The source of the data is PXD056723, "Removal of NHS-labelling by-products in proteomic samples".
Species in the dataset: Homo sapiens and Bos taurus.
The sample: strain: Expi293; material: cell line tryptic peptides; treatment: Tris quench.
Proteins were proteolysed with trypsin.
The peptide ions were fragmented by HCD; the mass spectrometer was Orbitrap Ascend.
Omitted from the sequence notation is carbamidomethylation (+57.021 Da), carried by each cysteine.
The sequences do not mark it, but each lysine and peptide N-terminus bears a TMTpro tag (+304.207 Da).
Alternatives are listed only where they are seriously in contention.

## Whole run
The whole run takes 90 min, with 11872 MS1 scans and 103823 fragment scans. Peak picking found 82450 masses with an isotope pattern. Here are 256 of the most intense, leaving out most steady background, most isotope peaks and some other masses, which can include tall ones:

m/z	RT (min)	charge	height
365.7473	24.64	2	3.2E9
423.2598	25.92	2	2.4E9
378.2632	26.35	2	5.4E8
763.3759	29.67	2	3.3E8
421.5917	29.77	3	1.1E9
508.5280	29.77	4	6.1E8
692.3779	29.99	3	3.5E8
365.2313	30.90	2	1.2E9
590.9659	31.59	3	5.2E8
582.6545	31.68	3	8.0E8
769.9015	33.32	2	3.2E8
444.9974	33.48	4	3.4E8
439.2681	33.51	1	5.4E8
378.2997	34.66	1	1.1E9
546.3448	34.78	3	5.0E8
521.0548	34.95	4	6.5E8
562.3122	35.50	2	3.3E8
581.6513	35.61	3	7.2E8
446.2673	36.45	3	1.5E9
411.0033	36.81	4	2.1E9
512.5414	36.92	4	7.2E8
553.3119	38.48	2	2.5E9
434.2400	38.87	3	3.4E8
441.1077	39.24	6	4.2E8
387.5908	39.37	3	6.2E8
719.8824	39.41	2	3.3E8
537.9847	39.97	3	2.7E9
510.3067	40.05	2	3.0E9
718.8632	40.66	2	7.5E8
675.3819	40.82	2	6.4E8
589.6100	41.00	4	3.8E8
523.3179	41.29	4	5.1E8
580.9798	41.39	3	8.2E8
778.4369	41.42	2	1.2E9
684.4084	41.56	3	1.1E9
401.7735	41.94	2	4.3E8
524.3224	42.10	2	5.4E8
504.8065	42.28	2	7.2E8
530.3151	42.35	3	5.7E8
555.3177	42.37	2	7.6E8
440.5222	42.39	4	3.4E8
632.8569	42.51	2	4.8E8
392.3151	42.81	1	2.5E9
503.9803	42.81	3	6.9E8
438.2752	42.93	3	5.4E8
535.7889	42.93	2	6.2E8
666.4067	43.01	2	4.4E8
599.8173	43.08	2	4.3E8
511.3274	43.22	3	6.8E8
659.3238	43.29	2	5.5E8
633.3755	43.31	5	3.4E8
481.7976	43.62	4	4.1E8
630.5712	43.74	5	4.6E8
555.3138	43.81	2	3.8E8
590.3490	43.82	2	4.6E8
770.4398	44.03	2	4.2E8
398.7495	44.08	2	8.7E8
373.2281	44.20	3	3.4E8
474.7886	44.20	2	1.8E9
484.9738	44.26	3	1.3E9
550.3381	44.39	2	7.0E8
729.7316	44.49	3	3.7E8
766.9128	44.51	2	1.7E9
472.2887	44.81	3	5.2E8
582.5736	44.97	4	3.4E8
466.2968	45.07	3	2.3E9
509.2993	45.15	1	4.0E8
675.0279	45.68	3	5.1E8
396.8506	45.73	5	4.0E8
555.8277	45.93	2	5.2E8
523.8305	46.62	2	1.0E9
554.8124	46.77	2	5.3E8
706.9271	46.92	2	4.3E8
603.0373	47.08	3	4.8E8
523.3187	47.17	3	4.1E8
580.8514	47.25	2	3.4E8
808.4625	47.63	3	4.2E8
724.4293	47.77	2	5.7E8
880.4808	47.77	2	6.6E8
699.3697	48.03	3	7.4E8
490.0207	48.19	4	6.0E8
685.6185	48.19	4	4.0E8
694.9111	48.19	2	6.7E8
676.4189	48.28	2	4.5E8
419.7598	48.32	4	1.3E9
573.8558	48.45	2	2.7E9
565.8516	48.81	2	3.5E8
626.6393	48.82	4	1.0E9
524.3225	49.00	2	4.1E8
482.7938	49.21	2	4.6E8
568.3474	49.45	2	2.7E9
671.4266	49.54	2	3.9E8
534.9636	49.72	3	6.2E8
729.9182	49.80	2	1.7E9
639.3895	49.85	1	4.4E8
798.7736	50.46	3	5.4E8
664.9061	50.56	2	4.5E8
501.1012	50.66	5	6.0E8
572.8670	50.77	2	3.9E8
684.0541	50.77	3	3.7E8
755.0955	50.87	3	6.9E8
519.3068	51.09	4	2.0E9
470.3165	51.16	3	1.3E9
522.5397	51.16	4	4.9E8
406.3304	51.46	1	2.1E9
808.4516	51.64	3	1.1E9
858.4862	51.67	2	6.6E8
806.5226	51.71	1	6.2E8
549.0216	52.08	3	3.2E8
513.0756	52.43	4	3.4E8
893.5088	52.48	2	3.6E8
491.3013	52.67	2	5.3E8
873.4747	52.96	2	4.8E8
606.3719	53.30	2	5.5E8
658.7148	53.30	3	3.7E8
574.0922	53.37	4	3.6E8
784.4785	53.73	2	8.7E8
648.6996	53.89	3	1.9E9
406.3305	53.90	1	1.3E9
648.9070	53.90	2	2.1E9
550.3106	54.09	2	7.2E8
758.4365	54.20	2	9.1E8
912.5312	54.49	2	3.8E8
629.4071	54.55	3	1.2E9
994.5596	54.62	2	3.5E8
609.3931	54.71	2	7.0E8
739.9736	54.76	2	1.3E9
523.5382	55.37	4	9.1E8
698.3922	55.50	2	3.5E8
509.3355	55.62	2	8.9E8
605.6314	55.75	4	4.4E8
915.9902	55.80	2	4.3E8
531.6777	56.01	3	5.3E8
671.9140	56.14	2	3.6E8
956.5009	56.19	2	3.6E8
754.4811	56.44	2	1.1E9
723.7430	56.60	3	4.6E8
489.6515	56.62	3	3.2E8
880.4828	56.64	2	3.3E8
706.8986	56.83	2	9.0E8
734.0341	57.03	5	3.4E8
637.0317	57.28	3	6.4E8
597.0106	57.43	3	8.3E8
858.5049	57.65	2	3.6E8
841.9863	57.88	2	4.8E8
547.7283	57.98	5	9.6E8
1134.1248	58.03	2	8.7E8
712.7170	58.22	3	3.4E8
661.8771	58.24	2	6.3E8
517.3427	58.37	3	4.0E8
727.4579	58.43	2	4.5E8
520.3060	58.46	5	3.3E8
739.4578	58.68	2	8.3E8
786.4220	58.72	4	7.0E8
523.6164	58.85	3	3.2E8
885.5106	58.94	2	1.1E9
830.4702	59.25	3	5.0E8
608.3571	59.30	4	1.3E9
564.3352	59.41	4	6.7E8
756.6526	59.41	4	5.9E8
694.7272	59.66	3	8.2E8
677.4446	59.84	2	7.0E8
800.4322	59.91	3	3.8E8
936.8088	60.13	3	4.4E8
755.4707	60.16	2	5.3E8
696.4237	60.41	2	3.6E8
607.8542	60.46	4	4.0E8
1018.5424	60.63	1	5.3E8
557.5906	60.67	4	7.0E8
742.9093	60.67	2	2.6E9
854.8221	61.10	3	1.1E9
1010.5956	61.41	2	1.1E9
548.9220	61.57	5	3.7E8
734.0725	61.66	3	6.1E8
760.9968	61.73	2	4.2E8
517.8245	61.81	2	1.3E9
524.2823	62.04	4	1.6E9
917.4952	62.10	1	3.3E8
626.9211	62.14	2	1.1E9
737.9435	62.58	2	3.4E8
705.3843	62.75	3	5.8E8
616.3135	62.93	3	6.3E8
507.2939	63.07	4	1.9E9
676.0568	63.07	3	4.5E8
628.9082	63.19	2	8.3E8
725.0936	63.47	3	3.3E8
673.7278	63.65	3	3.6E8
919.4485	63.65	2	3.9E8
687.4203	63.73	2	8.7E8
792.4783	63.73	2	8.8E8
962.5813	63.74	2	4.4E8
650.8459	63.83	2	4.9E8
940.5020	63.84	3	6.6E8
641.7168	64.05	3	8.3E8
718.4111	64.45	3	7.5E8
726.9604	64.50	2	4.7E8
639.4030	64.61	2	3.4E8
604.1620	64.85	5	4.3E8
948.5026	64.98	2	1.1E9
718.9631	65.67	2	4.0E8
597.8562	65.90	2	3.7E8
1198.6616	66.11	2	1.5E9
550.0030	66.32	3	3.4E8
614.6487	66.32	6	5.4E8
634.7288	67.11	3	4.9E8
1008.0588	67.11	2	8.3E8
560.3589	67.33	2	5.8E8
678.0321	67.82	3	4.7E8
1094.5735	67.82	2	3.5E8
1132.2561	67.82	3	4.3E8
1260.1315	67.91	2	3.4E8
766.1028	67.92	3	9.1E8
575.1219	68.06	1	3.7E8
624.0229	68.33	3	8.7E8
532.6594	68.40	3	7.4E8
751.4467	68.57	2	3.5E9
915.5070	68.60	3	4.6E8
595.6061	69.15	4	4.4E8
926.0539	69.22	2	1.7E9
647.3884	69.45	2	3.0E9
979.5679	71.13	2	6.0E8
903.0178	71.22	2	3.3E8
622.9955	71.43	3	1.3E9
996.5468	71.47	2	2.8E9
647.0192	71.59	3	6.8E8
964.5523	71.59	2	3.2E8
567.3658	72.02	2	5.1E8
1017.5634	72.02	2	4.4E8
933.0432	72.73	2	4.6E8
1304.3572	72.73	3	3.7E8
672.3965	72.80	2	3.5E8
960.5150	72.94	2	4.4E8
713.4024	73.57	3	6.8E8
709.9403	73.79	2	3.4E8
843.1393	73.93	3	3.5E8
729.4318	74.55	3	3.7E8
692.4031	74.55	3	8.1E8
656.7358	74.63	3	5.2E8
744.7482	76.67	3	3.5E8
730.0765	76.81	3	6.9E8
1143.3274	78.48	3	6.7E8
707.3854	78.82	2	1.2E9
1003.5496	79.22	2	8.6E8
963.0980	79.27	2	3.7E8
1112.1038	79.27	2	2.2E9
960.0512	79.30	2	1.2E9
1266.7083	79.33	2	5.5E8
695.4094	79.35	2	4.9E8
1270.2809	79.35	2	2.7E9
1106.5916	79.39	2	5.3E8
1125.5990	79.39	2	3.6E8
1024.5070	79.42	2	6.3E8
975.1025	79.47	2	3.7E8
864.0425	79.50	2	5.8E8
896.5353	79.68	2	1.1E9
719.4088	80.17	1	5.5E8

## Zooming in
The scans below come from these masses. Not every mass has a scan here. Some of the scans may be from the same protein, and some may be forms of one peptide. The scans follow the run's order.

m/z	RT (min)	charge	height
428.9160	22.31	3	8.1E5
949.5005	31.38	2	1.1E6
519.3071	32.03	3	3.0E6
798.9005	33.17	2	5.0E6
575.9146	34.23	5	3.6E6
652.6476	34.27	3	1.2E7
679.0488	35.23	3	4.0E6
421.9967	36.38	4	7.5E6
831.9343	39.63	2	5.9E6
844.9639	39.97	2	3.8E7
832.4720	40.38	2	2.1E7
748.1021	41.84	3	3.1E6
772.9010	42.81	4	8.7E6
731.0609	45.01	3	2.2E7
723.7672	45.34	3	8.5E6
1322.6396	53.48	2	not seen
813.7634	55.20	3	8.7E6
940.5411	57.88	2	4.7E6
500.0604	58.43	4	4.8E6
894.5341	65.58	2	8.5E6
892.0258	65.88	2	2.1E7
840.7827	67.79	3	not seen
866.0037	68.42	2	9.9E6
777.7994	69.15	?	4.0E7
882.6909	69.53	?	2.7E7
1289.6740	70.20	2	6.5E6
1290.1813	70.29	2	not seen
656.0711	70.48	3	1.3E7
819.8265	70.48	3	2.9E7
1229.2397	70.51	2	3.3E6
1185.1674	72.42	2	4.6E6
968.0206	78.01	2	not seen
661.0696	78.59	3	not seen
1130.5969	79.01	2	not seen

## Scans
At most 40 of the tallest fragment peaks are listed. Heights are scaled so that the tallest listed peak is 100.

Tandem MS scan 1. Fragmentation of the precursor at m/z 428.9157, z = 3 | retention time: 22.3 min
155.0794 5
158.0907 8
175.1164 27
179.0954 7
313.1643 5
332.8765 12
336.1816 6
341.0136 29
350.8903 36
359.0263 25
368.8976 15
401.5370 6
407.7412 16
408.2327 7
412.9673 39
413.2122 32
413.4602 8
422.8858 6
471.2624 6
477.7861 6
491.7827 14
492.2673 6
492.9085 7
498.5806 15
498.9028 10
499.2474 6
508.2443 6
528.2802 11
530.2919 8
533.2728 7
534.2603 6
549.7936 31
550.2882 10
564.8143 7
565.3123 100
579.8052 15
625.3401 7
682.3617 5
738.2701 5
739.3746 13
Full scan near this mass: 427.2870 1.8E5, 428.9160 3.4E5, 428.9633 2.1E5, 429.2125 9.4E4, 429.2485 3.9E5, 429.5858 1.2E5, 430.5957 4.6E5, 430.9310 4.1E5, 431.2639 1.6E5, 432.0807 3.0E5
Ions assigned: y1 175.12, y6 528.28, y7 625.34, y7^2 313.16, y8 682.36, b8^2 491.78, y1-NH3 158.09
Peptide: RAAGPAGPGAR
Posterior probability: 0.80
Also possible: another sequence or form (prob. 0.20)
Protein: Transmembrane protein 248 (TMEM248, A0ABI0NSX5, Bos taurus), if the peptide is right

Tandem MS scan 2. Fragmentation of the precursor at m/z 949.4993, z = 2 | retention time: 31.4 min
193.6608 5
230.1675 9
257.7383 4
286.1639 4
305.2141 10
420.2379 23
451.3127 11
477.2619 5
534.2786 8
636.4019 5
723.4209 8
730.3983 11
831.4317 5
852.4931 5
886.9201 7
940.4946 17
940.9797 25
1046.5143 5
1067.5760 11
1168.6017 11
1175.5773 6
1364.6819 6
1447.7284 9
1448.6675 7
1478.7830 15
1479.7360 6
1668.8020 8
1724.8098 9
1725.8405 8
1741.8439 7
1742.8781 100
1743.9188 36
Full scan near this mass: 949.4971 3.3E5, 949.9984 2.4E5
Ions assigned: y1 451.31, y3 636.40, y4 723.42, y7 1067.58, y8 1168.60, y12 1478.78, b1 420.24, b2 477.26, b3 534.28, b5 730.40, b6 831.43, b9 1175.58, precursor-H2O^2 940.49, precursor-NH3^2 940.98, cleaved tag 305.21
Peptide: DGGPVTSQESGQK
Posterior probability: 0.99
Also possible: nothing close
Protein: Fanconi anemia group D2 protein (FANCD2, Q9BXW9)

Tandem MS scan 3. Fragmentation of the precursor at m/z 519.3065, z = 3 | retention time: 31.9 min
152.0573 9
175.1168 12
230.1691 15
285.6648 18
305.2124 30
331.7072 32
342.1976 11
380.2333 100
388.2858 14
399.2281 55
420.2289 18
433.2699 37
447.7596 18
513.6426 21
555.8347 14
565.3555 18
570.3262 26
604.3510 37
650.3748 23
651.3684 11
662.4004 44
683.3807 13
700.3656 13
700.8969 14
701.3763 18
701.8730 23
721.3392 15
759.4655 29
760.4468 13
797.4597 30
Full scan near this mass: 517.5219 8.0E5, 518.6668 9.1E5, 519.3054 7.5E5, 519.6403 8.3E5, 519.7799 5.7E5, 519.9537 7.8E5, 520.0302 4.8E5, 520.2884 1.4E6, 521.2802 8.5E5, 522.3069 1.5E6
Ions assigned: y3 565.36, y4 662.40, y4^2 331.71, y5 759.47, y5^2 380.23, b1 433.27, b2 570.33, b2^2 285.66, b4 797.46, b4^2 399.23, b5^2 447.76, cleaved tag 305.21
Peptide: QHLNPPGGK
Posterior probability: 0.99
Also possible: nothing close
Protein: Jupiter microtubule associated homolog 2 (JPT2, Q9H910)

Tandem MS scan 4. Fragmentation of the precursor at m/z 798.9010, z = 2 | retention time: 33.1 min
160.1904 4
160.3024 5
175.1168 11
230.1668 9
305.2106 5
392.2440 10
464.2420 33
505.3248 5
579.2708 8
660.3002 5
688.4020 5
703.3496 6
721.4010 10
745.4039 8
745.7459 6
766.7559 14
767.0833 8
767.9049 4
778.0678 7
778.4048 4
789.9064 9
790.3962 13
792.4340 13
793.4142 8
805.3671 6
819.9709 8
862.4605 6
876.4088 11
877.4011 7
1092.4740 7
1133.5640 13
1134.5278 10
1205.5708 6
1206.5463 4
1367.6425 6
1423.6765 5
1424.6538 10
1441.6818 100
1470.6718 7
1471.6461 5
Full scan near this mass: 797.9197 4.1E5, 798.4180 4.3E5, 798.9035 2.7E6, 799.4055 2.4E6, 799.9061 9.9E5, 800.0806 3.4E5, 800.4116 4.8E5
Ions assigned: y1 175.12, y4 464.24, y5 579.27, y7 805.37, y8 876.41, y10 1092.47, y11 1205.57, b1 392.24, b2 505.32, b4 721.40, b5 792.43, b8 1133.56, precursor-H2O^2 789.91, precursor-NH3^2 790.40, cleaved tag 305.21
Peptide: SLSEAPEDTSTR
Posterior probability: 0.99
Also possible: nothing close
Protein: Eukaryotic translation initiation factor 2D (EIF2D, P41214)

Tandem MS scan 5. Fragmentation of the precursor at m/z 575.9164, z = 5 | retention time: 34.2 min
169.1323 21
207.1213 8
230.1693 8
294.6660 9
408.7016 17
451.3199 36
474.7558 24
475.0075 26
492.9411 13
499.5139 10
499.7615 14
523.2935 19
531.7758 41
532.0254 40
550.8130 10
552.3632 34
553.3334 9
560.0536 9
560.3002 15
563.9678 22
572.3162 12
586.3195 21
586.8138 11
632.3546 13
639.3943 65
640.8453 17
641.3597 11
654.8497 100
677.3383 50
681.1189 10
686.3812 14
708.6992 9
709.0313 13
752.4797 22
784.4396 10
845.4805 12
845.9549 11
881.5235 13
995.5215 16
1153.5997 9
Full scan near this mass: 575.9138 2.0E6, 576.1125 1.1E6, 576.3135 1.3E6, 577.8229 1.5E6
Ions assigned: y1 451.32, y2 552.36, y3 639.39, y4 752.48, y5 881.52, y10^2 686.38, y12^2 784.44, y12^3 523.29, b3 677.34, b7^2 586.32, b8^2 654.85, b12^3 563.97, b16^3 708.70, b18-H2O^2 1153.60, precursor-H2O^5 572.32, b16^3 isotope 709.03
Peptide: EQDQRPLHPVANPHAEISTK
Posterior probability: 0.99
Also possible: nothing close
Protein: Cell growth-regulating nucleolar protein (LYAR, Q9NX58)

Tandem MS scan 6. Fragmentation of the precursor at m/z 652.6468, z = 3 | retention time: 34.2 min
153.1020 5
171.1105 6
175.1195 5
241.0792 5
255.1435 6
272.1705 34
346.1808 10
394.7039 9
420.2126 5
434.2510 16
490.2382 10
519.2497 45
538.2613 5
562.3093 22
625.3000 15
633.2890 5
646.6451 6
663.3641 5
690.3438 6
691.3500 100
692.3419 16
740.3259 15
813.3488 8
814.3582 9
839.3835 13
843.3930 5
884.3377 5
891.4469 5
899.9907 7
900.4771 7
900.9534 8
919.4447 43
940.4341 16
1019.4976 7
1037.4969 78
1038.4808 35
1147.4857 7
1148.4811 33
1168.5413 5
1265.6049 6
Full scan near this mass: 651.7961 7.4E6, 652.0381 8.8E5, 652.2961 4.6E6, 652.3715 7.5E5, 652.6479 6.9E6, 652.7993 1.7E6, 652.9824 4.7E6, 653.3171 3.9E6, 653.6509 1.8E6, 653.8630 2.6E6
Ions assigned: y1 175.12, y2 272.17, y4 538.26, y5 625.30, y6 740.33, y7 839.38, y8 940.43, y9 1037.50, y9^2 519.25, y10 1168.54, y11 1265.60, y11^2 633.29, b1 434.25, b2 562.31, b3 691.35, b5 919.44, y2-NH3 255.14, y9-H2O 1019.50, a3 663.36, a5 891.45, precursor-H2O^3 646.65
Peptide: EQEPMPTVDSHEPR
Posterior probability: 0.99
Also possible: nothing close
Protein: Jupiter microtubule associated homolog 2 (JPT2, Q9H910)

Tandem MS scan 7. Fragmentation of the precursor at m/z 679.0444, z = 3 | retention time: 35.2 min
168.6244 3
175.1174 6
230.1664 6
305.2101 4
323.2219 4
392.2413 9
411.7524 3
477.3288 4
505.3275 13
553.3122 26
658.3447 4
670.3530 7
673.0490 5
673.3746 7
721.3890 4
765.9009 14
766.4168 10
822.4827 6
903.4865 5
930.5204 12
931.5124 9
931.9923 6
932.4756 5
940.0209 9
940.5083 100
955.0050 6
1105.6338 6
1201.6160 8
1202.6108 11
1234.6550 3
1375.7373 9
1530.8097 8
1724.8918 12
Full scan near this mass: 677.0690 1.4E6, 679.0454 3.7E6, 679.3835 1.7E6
Ions assigned: y1 175.12, y5^2 411.75, y8 1105.63, y8^2 553.31, y9 1234.66, y13 1530.81, y13^2 765.90, b1 392.24, b2 505.33, b7 930.52, a2 477.33, precursor-H2O^3 673.05, precursor-NH3^3 673.37, cleaved tag 305.21
Peptide: SIPAGAEPGEKGSAR
Posterior probability: 0.90
Also possible: nothing close
Protein: Jupiter microtubule associated homolog 2 (JPT2, Q9H910)

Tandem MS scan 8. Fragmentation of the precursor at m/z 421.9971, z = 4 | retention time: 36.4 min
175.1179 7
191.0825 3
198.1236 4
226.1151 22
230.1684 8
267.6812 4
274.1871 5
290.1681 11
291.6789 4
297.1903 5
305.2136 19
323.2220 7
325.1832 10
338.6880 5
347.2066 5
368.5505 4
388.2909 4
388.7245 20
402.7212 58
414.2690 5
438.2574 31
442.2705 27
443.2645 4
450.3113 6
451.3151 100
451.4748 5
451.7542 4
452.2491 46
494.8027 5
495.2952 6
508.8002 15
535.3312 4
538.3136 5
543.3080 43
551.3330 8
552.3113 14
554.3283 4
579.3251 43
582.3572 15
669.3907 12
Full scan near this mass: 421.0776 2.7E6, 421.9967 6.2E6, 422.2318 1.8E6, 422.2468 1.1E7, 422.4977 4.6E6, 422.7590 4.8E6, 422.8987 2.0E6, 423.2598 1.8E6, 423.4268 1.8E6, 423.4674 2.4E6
Ions assigned: y1 451.32, y2 582.36, y2^2 291.68, y3 669.39, b1 442.27, b2 579.33, b2^2 290.17, b3^2 338.69, b4^2 402.72, b5^2 452.25, b6^2 508.80, b7^2 552.31, b7^3 368.55, b7-H2O^2 543.31, a1 414.27, a2 551.33, int PQ-CO 198.12, int PQ 226.12, int PQV 325.18, cleaved tag 305.21
Peptide: HHPQVLSMK
Posterior probability: 0.99
Also possible: nothing close
Protein: Bifunctional purine biosynthesis protein ATIC (ATIC, P31939)

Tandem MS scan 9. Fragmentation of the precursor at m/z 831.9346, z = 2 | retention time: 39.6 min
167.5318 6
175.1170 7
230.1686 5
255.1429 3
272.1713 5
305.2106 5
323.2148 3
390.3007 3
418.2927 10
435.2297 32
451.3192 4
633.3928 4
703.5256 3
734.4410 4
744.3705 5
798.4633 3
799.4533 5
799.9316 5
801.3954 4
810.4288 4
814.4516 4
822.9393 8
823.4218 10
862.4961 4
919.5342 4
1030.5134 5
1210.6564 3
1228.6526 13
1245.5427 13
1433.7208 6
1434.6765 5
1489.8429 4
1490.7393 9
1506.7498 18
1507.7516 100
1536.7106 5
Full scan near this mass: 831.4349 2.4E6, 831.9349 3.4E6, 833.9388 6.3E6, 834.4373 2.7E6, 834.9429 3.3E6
Ions assigned: y1 175.12, y2 272.17, y3 435.23, y6 744.37, y7 801.40, y9 1030.51, b1 418.29, b3 633.39, b4 734.44, b5 862.50, b6 919.53, b9 1228.65, y2-NH3 255.14, b9-H2O 1210.66, a1 390.30, precursor-H2O^2 822.94, precursor-NH3^2 823.42
Peptide: LSQTQGPPDYPR
Posterior probability: 0.99
Also possible: nothing close
Protein: Large ribosomal subunit protein mL49 (MRPL49, Q13405)

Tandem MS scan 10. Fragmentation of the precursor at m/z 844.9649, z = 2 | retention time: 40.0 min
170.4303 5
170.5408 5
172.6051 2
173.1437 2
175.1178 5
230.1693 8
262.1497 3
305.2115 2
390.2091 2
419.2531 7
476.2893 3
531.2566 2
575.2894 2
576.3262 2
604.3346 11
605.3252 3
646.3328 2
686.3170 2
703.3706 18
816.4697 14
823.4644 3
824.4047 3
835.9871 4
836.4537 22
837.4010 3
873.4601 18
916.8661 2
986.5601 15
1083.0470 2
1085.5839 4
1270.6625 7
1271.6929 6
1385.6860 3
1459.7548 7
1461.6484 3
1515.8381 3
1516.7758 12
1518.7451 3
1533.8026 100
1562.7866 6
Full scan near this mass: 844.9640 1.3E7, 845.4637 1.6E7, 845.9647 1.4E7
Ions assigned: y1 175.12, y2 262.15, y3 390.21, y5 575.29, y6 646.33, y9 873.46, y13 1270.66, b1 419.25, b3 604.33, y7-NH3 686.32, precursor-NH3^2 836.45, cleaved tag 305.21
Peptide: NGQVIGIGAGQQSR
Posterior probability: 0.99
Also possible: nothing close
Protein: Bifunctional purine biosynthesis protein ATIC (ATIC, P31939)

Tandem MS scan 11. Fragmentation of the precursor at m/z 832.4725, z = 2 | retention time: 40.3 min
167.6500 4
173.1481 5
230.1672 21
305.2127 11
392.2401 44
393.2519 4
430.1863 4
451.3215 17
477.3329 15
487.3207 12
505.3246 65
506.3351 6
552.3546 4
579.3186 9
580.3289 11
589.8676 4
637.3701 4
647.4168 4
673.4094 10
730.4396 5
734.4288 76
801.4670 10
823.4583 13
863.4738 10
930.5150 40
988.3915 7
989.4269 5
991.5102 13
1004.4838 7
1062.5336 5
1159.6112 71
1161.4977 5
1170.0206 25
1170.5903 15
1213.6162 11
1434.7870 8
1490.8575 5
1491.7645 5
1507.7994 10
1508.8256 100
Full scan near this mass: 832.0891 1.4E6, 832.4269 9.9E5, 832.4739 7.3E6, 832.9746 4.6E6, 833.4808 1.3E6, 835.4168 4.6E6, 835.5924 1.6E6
Relative to scan 7, this peptide measures about 371.18 Da lighter. Recurring here: that scan's b1, b2 and b7. Shifted by that mass: scan 7's y9 to 863.47 (y5 here), y13 to 1159.61 (y9 here).
Ions assigned: y1 451.32, y3 637.37, y4 734.43, y5 863.47, y7 991.51, y9 1159.61, y9^2 580.33, b1 392.24, b2 505.32, b4 673.41, b5 730.44, b6 801.47, b7 930.52, b10 1213.62, b2-H2O 487.32, a2 477.33, precursor-H2O^2 823.46, cleaved tag 305.21
Peptide: SIPAGAEPGEK
Posterior probability: 0.99
Also possible: nothing close
Protein: Jupiter microtubule associated homolog 2 (JPT2, Q9H910)

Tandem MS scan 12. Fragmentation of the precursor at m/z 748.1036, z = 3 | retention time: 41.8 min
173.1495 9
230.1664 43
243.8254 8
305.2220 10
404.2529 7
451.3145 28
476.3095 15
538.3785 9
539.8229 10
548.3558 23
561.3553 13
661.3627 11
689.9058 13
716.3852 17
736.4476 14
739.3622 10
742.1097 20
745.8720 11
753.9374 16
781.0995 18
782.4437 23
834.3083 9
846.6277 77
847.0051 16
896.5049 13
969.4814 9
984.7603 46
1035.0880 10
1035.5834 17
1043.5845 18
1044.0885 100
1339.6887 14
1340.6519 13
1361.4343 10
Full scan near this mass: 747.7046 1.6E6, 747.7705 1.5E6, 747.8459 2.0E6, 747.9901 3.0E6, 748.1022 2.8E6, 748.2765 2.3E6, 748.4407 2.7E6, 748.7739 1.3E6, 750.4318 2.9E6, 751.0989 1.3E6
Ions assigned: y1 451.31, y4 736.45, b3^2 476.31, b5^2 561.36, b7^2 689.91, b8^2 753.94, b9^2 782.44, b11^2 896.50, precursor-H2O^3 742.11
Peptide: VKDAVEQQGEVK
Posterior probability: 0.99
Also possible: nothing close
Protein: Cell growth-regulating nucleolar protein (LYAR, Q9NX58)

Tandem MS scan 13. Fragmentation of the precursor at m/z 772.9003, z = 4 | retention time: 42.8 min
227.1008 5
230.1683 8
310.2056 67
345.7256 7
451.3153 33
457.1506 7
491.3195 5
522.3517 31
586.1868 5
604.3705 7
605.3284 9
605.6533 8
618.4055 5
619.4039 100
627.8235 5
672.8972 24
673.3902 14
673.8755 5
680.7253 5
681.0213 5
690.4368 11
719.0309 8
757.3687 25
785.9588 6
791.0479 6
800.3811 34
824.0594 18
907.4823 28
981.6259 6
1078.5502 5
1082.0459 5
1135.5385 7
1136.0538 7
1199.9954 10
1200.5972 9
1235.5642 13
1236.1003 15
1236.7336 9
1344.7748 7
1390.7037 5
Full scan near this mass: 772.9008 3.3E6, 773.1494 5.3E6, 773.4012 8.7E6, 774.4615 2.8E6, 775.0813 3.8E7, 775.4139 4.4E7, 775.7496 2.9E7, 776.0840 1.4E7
Ions assigned: y1 451.32, y2 522.35, y3 619.40, y3^2 310.21, y4 690.44, y4^2 345.73, b3 981.63, b3^2 491.32, b5^2 604.37, b6 1344.77, b6^2 672.90, b8^2 785.96, b11^2 907.48, b11^3 605.33, b14^3 719.03, b15^2 1135.54, b15^3 757.37, b16^3 800.38, b17^3 824.06, int PE 227.10, int PEDD 457.15
Peptide: MKLPEHPEGGEPEDDEAPAK
Posterior probability: 0.99
Also possible: nothing close
Protein: Cell growth-regulating nucleolar protein (LYAR, Q9NX58)

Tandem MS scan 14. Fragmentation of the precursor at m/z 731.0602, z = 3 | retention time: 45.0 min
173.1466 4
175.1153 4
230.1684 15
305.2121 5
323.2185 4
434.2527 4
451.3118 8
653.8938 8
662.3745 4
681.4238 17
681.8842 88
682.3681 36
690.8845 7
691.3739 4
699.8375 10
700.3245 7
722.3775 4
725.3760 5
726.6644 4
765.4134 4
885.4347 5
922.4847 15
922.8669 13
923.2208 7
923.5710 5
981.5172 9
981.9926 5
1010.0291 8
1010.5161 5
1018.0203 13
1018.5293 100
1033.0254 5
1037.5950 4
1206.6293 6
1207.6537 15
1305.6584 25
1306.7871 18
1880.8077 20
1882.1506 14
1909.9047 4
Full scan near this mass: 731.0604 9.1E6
Ions assigned: y1 451.31, y6 1037.60, y8 1306.79, y8^2 653.89, b5 885.43, b9^2 699.84
Peptide: SNYSELREDIQTK
Posterior probability: 0.90
Also possible: nothing close
Protein: LINE-1 retrotransposable element ORF1 protein (L1RE1, Q9UN81)

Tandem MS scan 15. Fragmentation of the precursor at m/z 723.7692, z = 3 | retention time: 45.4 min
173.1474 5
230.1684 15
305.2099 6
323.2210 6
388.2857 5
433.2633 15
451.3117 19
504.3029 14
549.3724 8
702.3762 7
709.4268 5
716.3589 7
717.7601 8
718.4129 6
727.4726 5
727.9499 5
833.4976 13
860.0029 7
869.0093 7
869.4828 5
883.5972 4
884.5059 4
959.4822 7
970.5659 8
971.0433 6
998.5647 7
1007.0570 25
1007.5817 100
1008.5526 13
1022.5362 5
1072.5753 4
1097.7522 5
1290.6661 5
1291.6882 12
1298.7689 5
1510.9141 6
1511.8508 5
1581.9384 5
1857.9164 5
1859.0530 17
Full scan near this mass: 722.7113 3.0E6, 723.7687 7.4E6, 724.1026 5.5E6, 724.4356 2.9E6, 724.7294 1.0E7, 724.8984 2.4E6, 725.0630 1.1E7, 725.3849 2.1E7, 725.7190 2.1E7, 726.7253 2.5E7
Ions assigned: y1 451.31, y4 1097.75, y4^2 549.37, y7^2 727.47, y9^2 833.50, y10^2 869.01, b1 433.26, b2 504.30, b6 959.48, b7 1072.58, b10^2 860.00, precursor-H2O^3 717.76
Peptide: QAPDNEITIKK
Posterior probability: 0.99
Also possible: nothing close
Protein: Cell growth-regulating nucleolar protein (LYAR, Q9NX58)

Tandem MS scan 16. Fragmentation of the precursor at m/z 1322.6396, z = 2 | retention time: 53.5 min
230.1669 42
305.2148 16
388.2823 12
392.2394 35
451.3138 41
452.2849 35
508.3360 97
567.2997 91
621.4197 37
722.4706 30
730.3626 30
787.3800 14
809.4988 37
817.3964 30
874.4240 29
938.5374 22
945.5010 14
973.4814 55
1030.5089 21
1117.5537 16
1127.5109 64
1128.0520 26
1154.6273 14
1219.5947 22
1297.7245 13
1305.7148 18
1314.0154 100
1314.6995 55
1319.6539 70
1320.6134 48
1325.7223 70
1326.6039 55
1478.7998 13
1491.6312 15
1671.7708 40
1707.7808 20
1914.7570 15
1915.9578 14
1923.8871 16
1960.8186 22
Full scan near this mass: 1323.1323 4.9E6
Ions assigned: y1 451.31, y2 508.34, y3 621.42, y4 722.47, y5 809.50, y6 938.54, y8 1154.63, y14 1671.77, b1 452.28, b2 567.30, b3 730.36, b4 817.40, b5 874.42, b6 973.48, b7 1030.51, b8 1117.55
Peptide: FDYSGVGSSDGNSEESTLGK
Posterior probability: 0.99
Also possible: nothing close
Protein: Palmitoyl-protein thioesterase ABHD10, mitochondrial (ABHD10, Q9NUJ1)

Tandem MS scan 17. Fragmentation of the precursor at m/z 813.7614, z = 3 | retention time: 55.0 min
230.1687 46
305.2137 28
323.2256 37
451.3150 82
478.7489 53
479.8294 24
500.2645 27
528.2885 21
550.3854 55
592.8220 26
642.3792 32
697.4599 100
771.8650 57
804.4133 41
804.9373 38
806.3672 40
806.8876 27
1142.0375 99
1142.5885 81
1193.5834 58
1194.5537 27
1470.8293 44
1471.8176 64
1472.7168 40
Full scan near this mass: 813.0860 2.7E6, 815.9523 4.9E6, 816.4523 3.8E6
Ions assigned: y1 451.32, y2 550.39, y3 697.46, b3 642.38, b6^2 478.75, b7^2 528.29, b11^2 771.87, b12-H2O^2 806.37, cleaved tag 305.21
Peptide: SHIANEVEENDSIFVK
Posterior probability: 0.90
Also possible: nothing close
Protein: Fanconi anemia group D2 protein (FANCD2, Q9BXW9)

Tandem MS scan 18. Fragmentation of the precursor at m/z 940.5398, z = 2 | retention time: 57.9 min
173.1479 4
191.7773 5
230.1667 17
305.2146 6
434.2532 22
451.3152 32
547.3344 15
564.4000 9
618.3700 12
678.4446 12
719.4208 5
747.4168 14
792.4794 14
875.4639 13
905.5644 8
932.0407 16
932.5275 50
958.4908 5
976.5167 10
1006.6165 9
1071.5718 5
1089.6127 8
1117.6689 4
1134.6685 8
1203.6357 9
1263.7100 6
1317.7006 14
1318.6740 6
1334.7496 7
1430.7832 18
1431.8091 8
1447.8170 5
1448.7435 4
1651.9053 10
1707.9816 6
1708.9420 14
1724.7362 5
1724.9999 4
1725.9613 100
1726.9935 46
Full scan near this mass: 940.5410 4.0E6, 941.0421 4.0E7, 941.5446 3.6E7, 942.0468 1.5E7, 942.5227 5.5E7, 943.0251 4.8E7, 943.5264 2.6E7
Ions assigned: no assignments
Peptide: no reliable match
Several fragments fit a peptide of similar m/z: ELAEQTLNNIK, charge 2, m/z 941.04; its peaks: y2 564.40, y3 678.44, b4 747.42, y6 1006.62, b7 1089.61, b9 1317.70, b10 1430.78

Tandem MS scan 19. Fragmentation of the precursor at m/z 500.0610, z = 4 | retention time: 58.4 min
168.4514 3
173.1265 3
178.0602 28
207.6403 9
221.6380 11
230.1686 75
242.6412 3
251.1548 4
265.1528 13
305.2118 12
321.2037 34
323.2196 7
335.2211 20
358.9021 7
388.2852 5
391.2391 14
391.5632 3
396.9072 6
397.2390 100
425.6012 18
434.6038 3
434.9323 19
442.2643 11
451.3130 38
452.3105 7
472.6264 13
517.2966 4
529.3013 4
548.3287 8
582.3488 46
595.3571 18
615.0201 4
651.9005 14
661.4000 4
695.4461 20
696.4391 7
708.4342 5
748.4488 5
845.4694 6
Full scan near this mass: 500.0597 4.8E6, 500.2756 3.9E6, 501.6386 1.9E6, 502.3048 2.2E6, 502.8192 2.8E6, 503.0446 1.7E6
Ions assigned: y1 451.31, y2 582.35, y3 695.45, b1 442.26, b1^2 221.64, b2 529.30, b2^2 265.15, b4^3 358.90, b5^2 595.36, b5^3 397.24, b6^2 651.90, b6^3 434.93, b7^2 708.43, b7^3 472.63, int KD 548.33, int SLKD 748.45, cleaved tag 305.21
Peptide: HSLKDILMK
Posterior probability: 0.99
Also possible: nothing close
Protein: PHD finger protein 3 (PHF3, Q92576)

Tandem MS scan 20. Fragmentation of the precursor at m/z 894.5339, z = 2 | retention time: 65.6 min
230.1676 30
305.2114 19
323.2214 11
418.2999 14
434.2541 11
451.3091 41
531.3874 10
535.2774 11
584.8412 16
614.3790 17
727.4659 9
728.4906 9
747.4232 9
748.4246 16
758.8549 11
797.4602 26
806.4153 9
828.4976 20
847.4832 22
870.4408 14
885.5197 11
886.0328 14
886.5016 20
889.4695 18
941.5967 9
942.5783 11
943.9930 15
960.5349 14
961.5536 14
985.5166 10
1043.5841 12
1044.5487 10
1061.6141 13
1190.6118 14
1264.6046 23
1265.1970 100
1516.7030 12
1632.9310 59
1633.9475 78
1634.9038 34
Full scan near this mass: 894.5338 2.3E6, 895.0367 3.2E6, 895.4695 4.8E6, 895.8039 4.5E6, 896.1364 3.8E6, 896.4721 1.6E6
Ions assigned: y2 614.38, y3 727.47, y5 941.60, b1 434.25, b5 847.48, b7 1061.61, precursor-NH3^2 886.03, cleaved tag 305.21
Peptide: ETVNVITLYK
Posterior probability: 0.90
Also possible: nothing close
Protein: Tumor susceptibility gene 101 protein (TSG101, Q99816)

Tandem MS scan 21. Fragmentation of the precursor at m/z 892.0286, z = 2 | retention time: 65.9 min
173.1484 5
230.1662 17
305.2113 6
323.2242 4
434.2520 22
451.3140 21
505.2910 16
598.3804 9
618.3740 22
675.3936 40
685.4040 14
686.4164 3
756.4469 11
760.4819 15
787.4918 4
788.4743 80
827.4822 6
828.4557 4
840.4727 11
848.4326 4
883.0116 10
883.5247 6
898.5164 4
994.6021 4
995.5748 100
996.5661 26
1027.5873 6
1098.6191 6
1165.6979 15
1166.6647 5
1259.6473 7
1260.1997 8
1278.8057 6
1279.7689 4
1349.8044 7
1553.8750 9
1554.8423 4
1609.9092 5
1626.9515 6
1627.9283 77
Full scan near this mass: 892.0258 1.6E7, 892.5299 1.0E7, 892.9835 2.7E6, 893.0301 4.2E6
Ions assigned: y1 451.31, y2 598.38, y3 685.40, y4 756.45, y5 827.48, y6 898.52, y7 995.57, y11 1349.80, b1 434.25, b2 505.29, b3 618.37, b4 675.39, b5 788.47, b8 1027.59, b9 1098.62, a5 760.48, precursor-H2O^2 883.01, precursor-NH3^2 883.52, cleaved tag 305.21
Peptide: EALGIPAAASFK
Posterior probability: 0.65
Also possible: EALGLPAAASFK (prob. 0.30)
Protein: Bifunctional purine biosynthesis protein ATIC (ATIC, P31939)

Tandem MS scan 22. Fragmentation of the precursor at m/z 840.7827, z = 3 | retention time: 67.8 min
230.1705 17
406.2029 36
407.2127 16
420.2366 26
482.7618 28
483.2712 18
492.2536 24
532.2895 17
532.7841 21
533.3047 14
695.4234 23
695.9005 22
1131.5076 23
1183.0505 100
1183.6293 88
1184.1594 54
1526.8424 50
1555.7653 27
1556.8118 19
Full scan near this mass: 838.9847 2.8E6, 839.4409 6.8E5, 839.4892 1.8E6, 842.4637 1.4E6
Ions assigned: y4 406.20, y10 1131.51, y14 1555.77, b1 420.24, b7^2 695.42
Peptide: DLKPVLDSYVFNDGSSR
Posterior probability: 0.85
Also possible: another sequence or form (prob. 0.15)
Protein: Tumor susceptibility gene 101 protein (TSG101, Q99816)

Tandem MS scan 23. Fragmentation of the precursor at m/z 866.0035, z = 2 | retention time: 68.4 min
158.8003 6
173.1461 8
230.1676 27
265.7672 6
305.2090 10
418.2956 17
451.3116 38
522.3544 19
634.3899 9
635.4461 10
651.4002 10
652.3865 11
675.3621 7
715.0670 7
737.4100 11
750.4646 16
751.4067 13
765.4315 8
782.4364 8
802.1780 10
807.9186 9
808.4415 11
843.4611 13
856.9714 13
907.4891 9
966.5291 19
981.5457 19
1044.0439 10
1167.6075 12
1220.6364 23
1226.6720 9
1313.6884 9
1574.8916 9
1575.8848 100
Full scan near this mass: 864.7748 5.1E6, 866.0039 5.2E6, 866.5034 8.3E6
Ions assigned: y1 451.31, y4 750.46, y6 966.53, y8 1226.67, y9 1313.69, b1 418.30, b3 652.39, b6 981.55, b8 1167.61, b3-H2O 634.39, cleaved tag 305.21
Peptide: LSFISEGEIK
Posterior probability: 0.99
Also possible: nothing close
Protein: LINE-1 retrotransposable element ORF1 protein (L1RE1, Q9UN81)

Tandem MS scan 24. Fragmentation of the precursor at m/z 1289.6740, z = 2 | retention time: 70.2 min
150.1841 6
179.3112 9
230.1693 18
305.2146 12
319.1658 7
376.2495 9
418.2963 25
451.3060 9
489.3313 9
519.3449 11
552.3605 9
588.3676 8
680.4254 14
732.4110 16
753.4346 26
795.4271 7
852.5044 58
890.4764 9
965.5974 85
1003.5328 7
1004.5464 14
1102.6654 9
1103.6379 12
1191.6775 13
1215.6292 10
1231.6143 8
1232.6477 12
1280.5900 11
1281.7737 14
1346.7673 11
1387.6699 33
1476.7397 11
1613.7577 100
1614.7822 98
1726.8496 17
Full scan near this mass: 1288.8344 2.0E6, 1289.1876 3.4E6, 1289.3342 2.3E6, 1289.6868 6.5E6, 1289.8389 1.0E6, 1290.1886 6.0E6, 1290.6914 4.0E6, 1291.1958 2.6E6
Ions assigned: y3 319.17, y13 1387.67, y15 1613.76, y16 1726.85, b1 418.30, b2 519.34, b4 753.43, b5 852.50, b6 965.60, b8 1191.68, b3-H2O 588.37, cleaved tag 305.21
Peptide: ITSFVIPEPSPTSQTIQEGSR
Posterior probability: 0.90
Also possible: nothing close
Protein: Eukaryotic translation initiation factor 2D (EIF2D, P41214)

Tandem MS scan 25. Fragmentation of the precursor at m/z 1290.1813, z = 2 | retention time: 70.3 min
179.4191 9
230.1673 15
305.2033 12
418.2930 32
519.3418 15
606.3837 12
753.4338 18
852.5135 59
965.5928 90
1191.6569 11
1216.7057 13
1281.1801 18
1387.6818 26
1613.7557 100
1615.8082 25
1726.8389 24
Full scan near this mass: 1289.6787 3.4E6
Ions assigned: y13 1387.68, y15 1613.76, y16 1726.84, b1 418.29, b2 519.34, b3 606.38, b4 753.43, b5 852.51, b6 965.59, precursor-NH3^2 1281.18
Peptide: ITSFVIPEPSPTSQTIQEGSR via the M+1 peak
Posterior probability: 0.90
Also possible: nothing close
Protein: Eukaryotic translation initiation factor 2D (EIF2D, P41214)

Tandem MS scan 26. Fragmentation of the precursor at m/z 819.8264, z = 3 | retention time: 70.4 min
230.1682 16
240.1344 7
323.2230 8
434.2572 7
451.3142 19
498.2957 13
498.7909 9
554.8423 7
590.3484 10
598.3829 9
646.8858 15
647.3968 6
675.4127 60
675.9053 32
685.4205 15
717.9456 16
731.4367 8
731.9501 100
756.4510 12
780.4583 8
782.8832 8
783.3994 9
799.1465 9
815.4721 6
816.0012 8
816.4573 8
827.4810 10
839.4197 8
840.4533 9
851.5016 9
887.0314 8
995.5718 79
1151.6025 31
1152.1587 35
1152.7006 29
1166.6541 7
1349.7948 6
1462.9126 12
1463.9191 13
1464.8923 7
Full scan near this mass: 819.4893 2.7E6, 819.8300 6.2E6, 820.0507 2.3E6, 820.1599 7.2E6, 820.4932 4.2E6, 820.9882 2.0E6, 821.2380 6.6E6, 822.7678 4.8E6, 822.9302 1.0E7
Ions assigned: y1 451.31, y2 598.38, y3 685.42, y4 756.45, y5 827.48, y7 995.57, y7^2 498.30, y11 1349.79, b1 434.26, b4^2 554.84, b5^2 590.35, b7^2 675.41, b8 1462.91, b8^2 731.95, b10^2 816.00, b11^2 851.50, b12^2 887.03, int PAA 240.13, b8 isotope 1463.92
Peptide: ELKEALGIPAAASFK
Posterior probability: 0.65
Also possible: ELKEALGLPAAASFK (prob. 0.30)
Protein: Bifunctional purine biosynthesis protein ATIC (ATIC, P31939)

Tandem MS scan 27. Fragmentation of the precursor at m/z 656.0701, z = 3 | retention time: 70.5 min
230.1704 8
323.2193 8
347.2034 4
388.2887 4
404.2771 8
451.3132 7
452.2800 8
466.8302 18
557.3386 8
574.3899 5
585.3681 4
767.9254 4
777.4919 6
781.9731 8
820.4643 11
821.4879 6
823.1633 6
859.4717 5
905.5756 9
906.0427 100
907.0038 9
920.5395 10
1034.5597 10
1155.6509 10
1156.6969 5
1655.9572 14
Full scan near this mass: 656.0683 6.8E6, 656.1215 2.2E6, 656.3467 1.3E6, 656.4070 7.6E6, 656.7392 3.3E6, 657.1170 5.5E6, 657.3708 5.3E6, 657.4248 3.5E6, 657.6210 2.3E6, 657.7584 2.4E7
Ions assigned: y1 451.31, y5^2 466.83, y11^2 781.97, b1 404.28, b5 820.46, b7 1034.56
Peptide: VLSTDVDVILRK
Posterior probability: 0.90
Also possible: nothing close
Protein: Palmitoyl-protein thioesterase ABHD10, mitochondrial (ABHD10, Q9NUJ1)

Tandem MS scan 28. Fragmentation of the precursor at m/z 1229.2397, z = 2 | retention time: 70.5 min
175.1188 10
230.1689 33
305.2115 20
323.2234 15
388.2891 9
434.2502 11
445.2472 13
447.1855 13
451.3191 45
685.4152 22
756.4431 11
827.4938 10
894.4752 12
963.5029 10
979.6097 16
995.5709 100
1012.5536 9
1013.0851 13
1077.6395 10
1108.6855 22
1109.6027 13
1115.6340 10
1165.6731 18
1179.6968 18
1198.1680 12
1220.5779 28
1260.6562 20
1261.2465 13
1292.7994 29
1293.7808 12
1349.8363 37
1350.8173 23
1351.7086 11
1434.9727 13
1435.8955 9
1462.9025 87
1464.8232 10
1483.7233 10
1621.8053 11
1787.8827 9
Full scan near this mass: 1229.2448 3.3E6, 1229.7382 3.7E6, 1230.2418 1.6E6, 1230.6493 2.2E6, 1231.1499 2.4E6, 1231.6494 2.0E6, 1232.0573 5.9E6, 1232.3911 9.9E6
Ions assigned: y1 451.32, y3 685.42, y4 756.44, y5 827.49, y7 995.57, y9 1165.67, b1 434.25, b4 1108.69, b5 1179.70, b6 1292.80, b7 1349.84, b8 1462.90, cleaved tag 305.21
Peptide: ELKEALGIPAAASFK
Posterior probability: 0.65
Also possible: ELKEALGLPAAASFK (prob. 0.30)
Protein: Bifunctional purine biosynthesis protein ATIC (ATIC, P31939)

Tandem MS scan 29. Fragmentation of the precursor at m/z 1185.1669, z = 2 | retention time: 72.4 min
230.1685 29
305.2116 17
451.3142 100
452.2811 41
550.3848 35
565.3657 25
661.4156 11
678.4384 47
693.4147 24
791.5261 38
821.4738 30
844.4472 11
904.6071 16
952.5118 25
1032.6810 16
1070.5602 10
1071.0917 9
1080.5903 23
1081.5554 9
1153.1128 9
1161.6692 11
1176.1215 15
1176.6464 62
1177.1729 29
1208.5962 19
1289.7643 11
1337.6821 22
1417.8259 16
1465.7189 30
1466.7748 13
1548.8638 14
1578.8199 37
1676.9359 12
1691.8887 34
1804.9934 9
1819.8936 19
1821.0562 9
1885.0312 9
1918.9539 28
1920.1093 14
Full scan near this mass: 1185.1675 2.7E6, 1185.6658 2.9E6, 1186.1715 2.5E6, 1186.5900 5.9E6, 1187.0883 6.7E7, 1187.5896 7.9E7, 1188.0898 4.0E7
Ions assigned: y1 451.31, y2 550.38, y3 678.44, y4 791.53, y5 904.61, y6 1032.68, y8 1289.76, y9 1417.83, y10 1548.86, y11 1676.94, y12 1804.99, b1 452.28, b2 565.37, b3 693.41, b4 821.47, b5 952.51, b6 1080.59, b8 1337.68, b9 1465.72, b10 1578.82, b11 1691.89, y3-NH3 661.42, precursor-NH3^2 1176.65, cleaved tag 305.21
Peptide: FLQQMQQEQIIQVK
Posterior probability: 0.99
Also possible: nothing close
Protein: Eukaryotic translation initiation factor 2D (EIF2D, P41214)

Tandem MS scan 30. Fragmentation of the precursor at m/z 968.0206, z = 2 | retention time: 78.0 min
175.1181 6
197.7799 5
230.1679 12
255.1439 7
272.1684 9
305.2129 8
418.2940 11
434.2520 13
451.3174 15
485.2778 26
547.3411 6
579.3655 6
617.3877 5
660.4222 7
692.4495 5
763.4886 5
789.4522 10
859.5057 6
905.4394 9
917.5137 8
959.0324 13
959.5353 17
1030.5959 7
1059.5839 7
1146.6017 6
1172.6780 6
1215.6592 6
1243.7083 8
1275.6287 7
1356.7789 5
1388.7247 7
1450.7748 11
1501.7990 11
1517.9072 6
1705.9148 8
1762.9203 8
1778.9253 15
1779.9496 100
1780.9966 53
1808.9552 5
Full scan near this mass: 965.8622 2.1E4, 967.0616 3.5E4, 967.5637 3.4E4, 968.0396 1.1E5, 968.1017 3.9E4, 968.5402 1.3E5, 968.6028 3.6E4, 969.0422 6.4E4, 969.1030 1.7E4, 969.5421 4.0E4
Ions assigned: y1 175.12, y2 272.17, y4 485.28, y8 905.44, y10 1146.60, y11 1275.63, y12 1388.72, y13 1501.80, b1 434.25, b2 547.34, b3 660.42, b4 789.45, b5 917.51, b6 1030.60, b10 1450.77, y2-NH3 255.14, precursor-H2O^2 959.03, cleaved tag 305.21, precursor-H2O^2 isotope 959.54
Peptide: ELLEQISAFDNVPR
Posterior probability: 0.99
Also possible: nothing close
Protein: Cell growth-regulating nucleolar protein (LYAR, Q9NX58)

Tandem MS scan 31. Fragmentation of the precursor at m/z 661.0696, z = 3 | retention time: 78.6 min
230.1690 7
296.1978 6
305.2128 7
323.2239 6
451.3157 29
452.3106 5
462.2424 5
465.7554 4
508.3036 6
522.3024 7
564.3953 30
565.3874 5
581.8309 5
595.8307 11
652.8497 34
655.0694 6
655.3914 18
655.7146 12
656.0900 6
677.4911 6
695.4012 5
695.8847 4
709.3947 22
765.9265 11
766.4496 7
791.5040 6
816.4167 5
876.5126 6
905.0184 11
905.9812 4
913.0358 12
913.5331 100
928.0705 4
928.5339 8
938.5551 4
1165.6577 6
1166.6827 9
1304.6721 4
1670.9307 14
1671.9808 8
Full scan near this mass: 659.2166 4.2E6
Ions assigned: y1 451.32, y2 564.40, y3 677.49, b5^2 465.76, b6^2 522.30, b7^2 595.83, b8^2 652.85, b9^2 709.39, b10^2 765.93, b4-NH3 816.42, precursor-H2O^3 655.07, precursor-NH3^3 655.39, cleaved tag 305.21
Peptide: REWGPIFNILK
Posterior probability: 0.90
Also possible: nothing close
Protein: LINE-1 retrotransposable element ORF1 protein (L1RE1, Q9UN81)

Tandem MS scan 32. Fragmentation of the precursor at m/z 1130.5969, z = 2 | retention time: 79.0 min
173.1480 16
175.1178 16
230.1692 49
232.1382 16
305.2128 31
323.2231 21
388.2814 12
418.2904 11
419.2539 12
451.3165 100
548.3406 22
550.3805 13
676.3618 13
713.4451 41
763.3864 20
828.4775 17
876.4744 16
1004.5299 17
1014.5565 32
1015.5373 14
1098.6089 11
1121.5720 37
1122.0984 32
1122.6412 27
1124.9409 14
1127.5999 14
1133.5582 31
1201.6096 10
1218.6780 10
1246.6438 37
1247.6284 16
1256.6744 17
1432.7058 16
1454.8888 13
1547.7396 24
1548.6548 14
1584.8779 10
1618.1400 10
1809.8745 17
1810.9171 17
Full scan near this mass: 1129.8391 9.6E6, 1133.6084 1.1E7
Ions assigned: y1 451.32, y2 550.38, y3 713.45, y4 828.48, y5 1014.56, y7 1256.67, y10 1584.88, b1 419.25, b3 676.36, b4 763.39, b5 876.47, b6 1004.53, b7 1133.56, b8 1246.64, b9 1432.71, b10 1547.74, b12 1809.87, precursor-NH3^2 1122.10, cleaved tag 305.21
Peptide: NEQSLQEIWDYVK
Posterior probability: 0.99
Also possible: nothing close
Protein: LINE-1 retrotransposable element ORF1 protein (L1RE1, Q9UN81)

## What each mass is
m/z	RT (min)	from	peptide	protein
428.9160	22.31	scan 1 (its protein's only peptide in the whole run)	RAAGPAGPGAR (uncertain)	TMEM248, if the peptide is right (rests on one peptide)
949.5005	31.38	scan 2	DGGPVTSQESGQK	FANCD2
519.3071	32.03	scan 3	QHLNPPGGK	JPT2
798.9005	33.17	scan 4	SLSEAPEDTSTR	EIF2D
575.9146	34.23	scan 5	EQDQRPLHPVANPHAEISTK	LYAR
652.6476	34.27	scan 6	EQEPMPTVDSHEPR	JPT2
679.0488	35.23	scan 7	SIPAGAEPGEKGSAR	JPT2
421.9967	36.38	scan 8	HHPQVLSMK	ATIC
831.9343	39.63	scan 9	LSQTQGPPDYPR	MRPL49
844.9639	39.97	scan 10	NGQVIGIGAGQQSR	ATIC
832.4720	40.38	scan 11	SIPAGAEPGEK	JPT2
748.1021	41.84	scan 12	VKDAVEQQGEVK	LYAR
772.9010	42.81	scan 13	MKLPEHPEGGEPEDDEAPAK	LYAR
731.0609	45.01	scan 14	SNYSELREDIQTK	L1RE1
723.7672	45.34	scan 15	QAPDNEITIKK	LYAR
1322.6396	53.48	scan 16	FDYSGVGSSDGNSEESTLGK	ABHD10
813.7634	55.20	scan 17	SHIANEVEENDSIFVK	FANCD2
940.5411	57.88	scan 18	not assigned	-
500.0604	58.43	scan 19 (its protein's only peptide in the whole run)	HSLKDILMK	PHF3 (rests on one peptide)
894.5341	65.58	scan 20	ETVNVITLYK	TSG101
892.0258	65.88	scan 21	EALGIPAAASFK (I or L uncertain)	ATIC
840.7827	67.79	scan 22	DLKPVLDSYVFNDGSSR	TSG101
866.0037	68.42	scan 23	LSFISEGEIK	L1RE1
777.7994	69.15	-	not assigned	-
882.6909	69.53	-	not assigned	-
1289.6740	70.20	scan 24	ITSFVIPEPSPTSQTIQEGSR	EIF2D
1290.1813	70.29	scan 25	ITSFVIPEPSPTSQTIQEGSR via the M+1 peak	EIF2D
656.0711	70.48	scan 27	VLSTDVDVILRK	ABHD10
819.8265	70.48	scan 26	ELKEALGIPAAASFK (I or L uncertain)	ATIC
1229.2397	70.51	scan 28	ELKEALGIPAAASFK (I or L uncertain)	ATIC
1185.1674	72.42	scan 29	FLQQMQQEQIIQVK	EIF2D
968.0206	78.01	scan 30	ELLEQISAFDNVPR	LYAR
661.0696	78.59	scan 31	REWGPIFNILK	L1RE1
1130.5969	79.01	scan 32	NEQSLQEIWDYVK	L1RE1

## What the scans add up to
- Scans 2 and 17: 2 peptides of Fanconi anemia group D2 protein (FANCD2, Q9BXW9). These scans cover residues 35-50 and 711-723 of its 1451 residues.
- Scans 3, 6, 7 and 11: 4 peptides of Jupiter microtubule associated homolog 2 (JPT2, Q9H910). These scans cover residues 82-90, 132-146 and 153-166 of its 190 residues.
- Scans 4, 24, 25 and 29: 3 peptides of Eukaryotic translation initiation factor 2D (EIF2D, P41214). These scans cover residues 237-248, 320-333 and 352-372 of its 584 residues.
- Scans 5, 12, 13, 15 and 30: 5 peptides of Cell growth-regulating nucleolar protein (LYAR, Q9NX58). These scans cover residues 96-109, 149-168, 174-185, 287-306 and 321-331 of its 379 residues.
- Scans 8, 10, 21, 26 and 28: 4 peptides of Bifunctional purine biosynthesis protein ATIC (ATIC, P31939). These scans cover residues 252-266, 438-451 and 469-477 of its 592 residues.
- Scans 14, 23, 31 and 32: 4 peptides of LINE-1 retrotransposable element ORF1 protein (L1RE1, Q9UN81). These scans cover residues 50-62, 142-154, 262-272 and 286-295 of its 338 residues.
- Scans 16 and 27: 2 peptides of Palmitoyl-protein thioesterase ABHD10, mitochondrial (ABHD10, Q9NUJ1). These scans cover residues 110-129 and 264-275 of its 306 residues.
- Scans 20 and 22: 2 peptides of Tumor susceptibility gene 101 protein (TSG101, Q99816). These scans cover residues 24-50 of its 390 residues.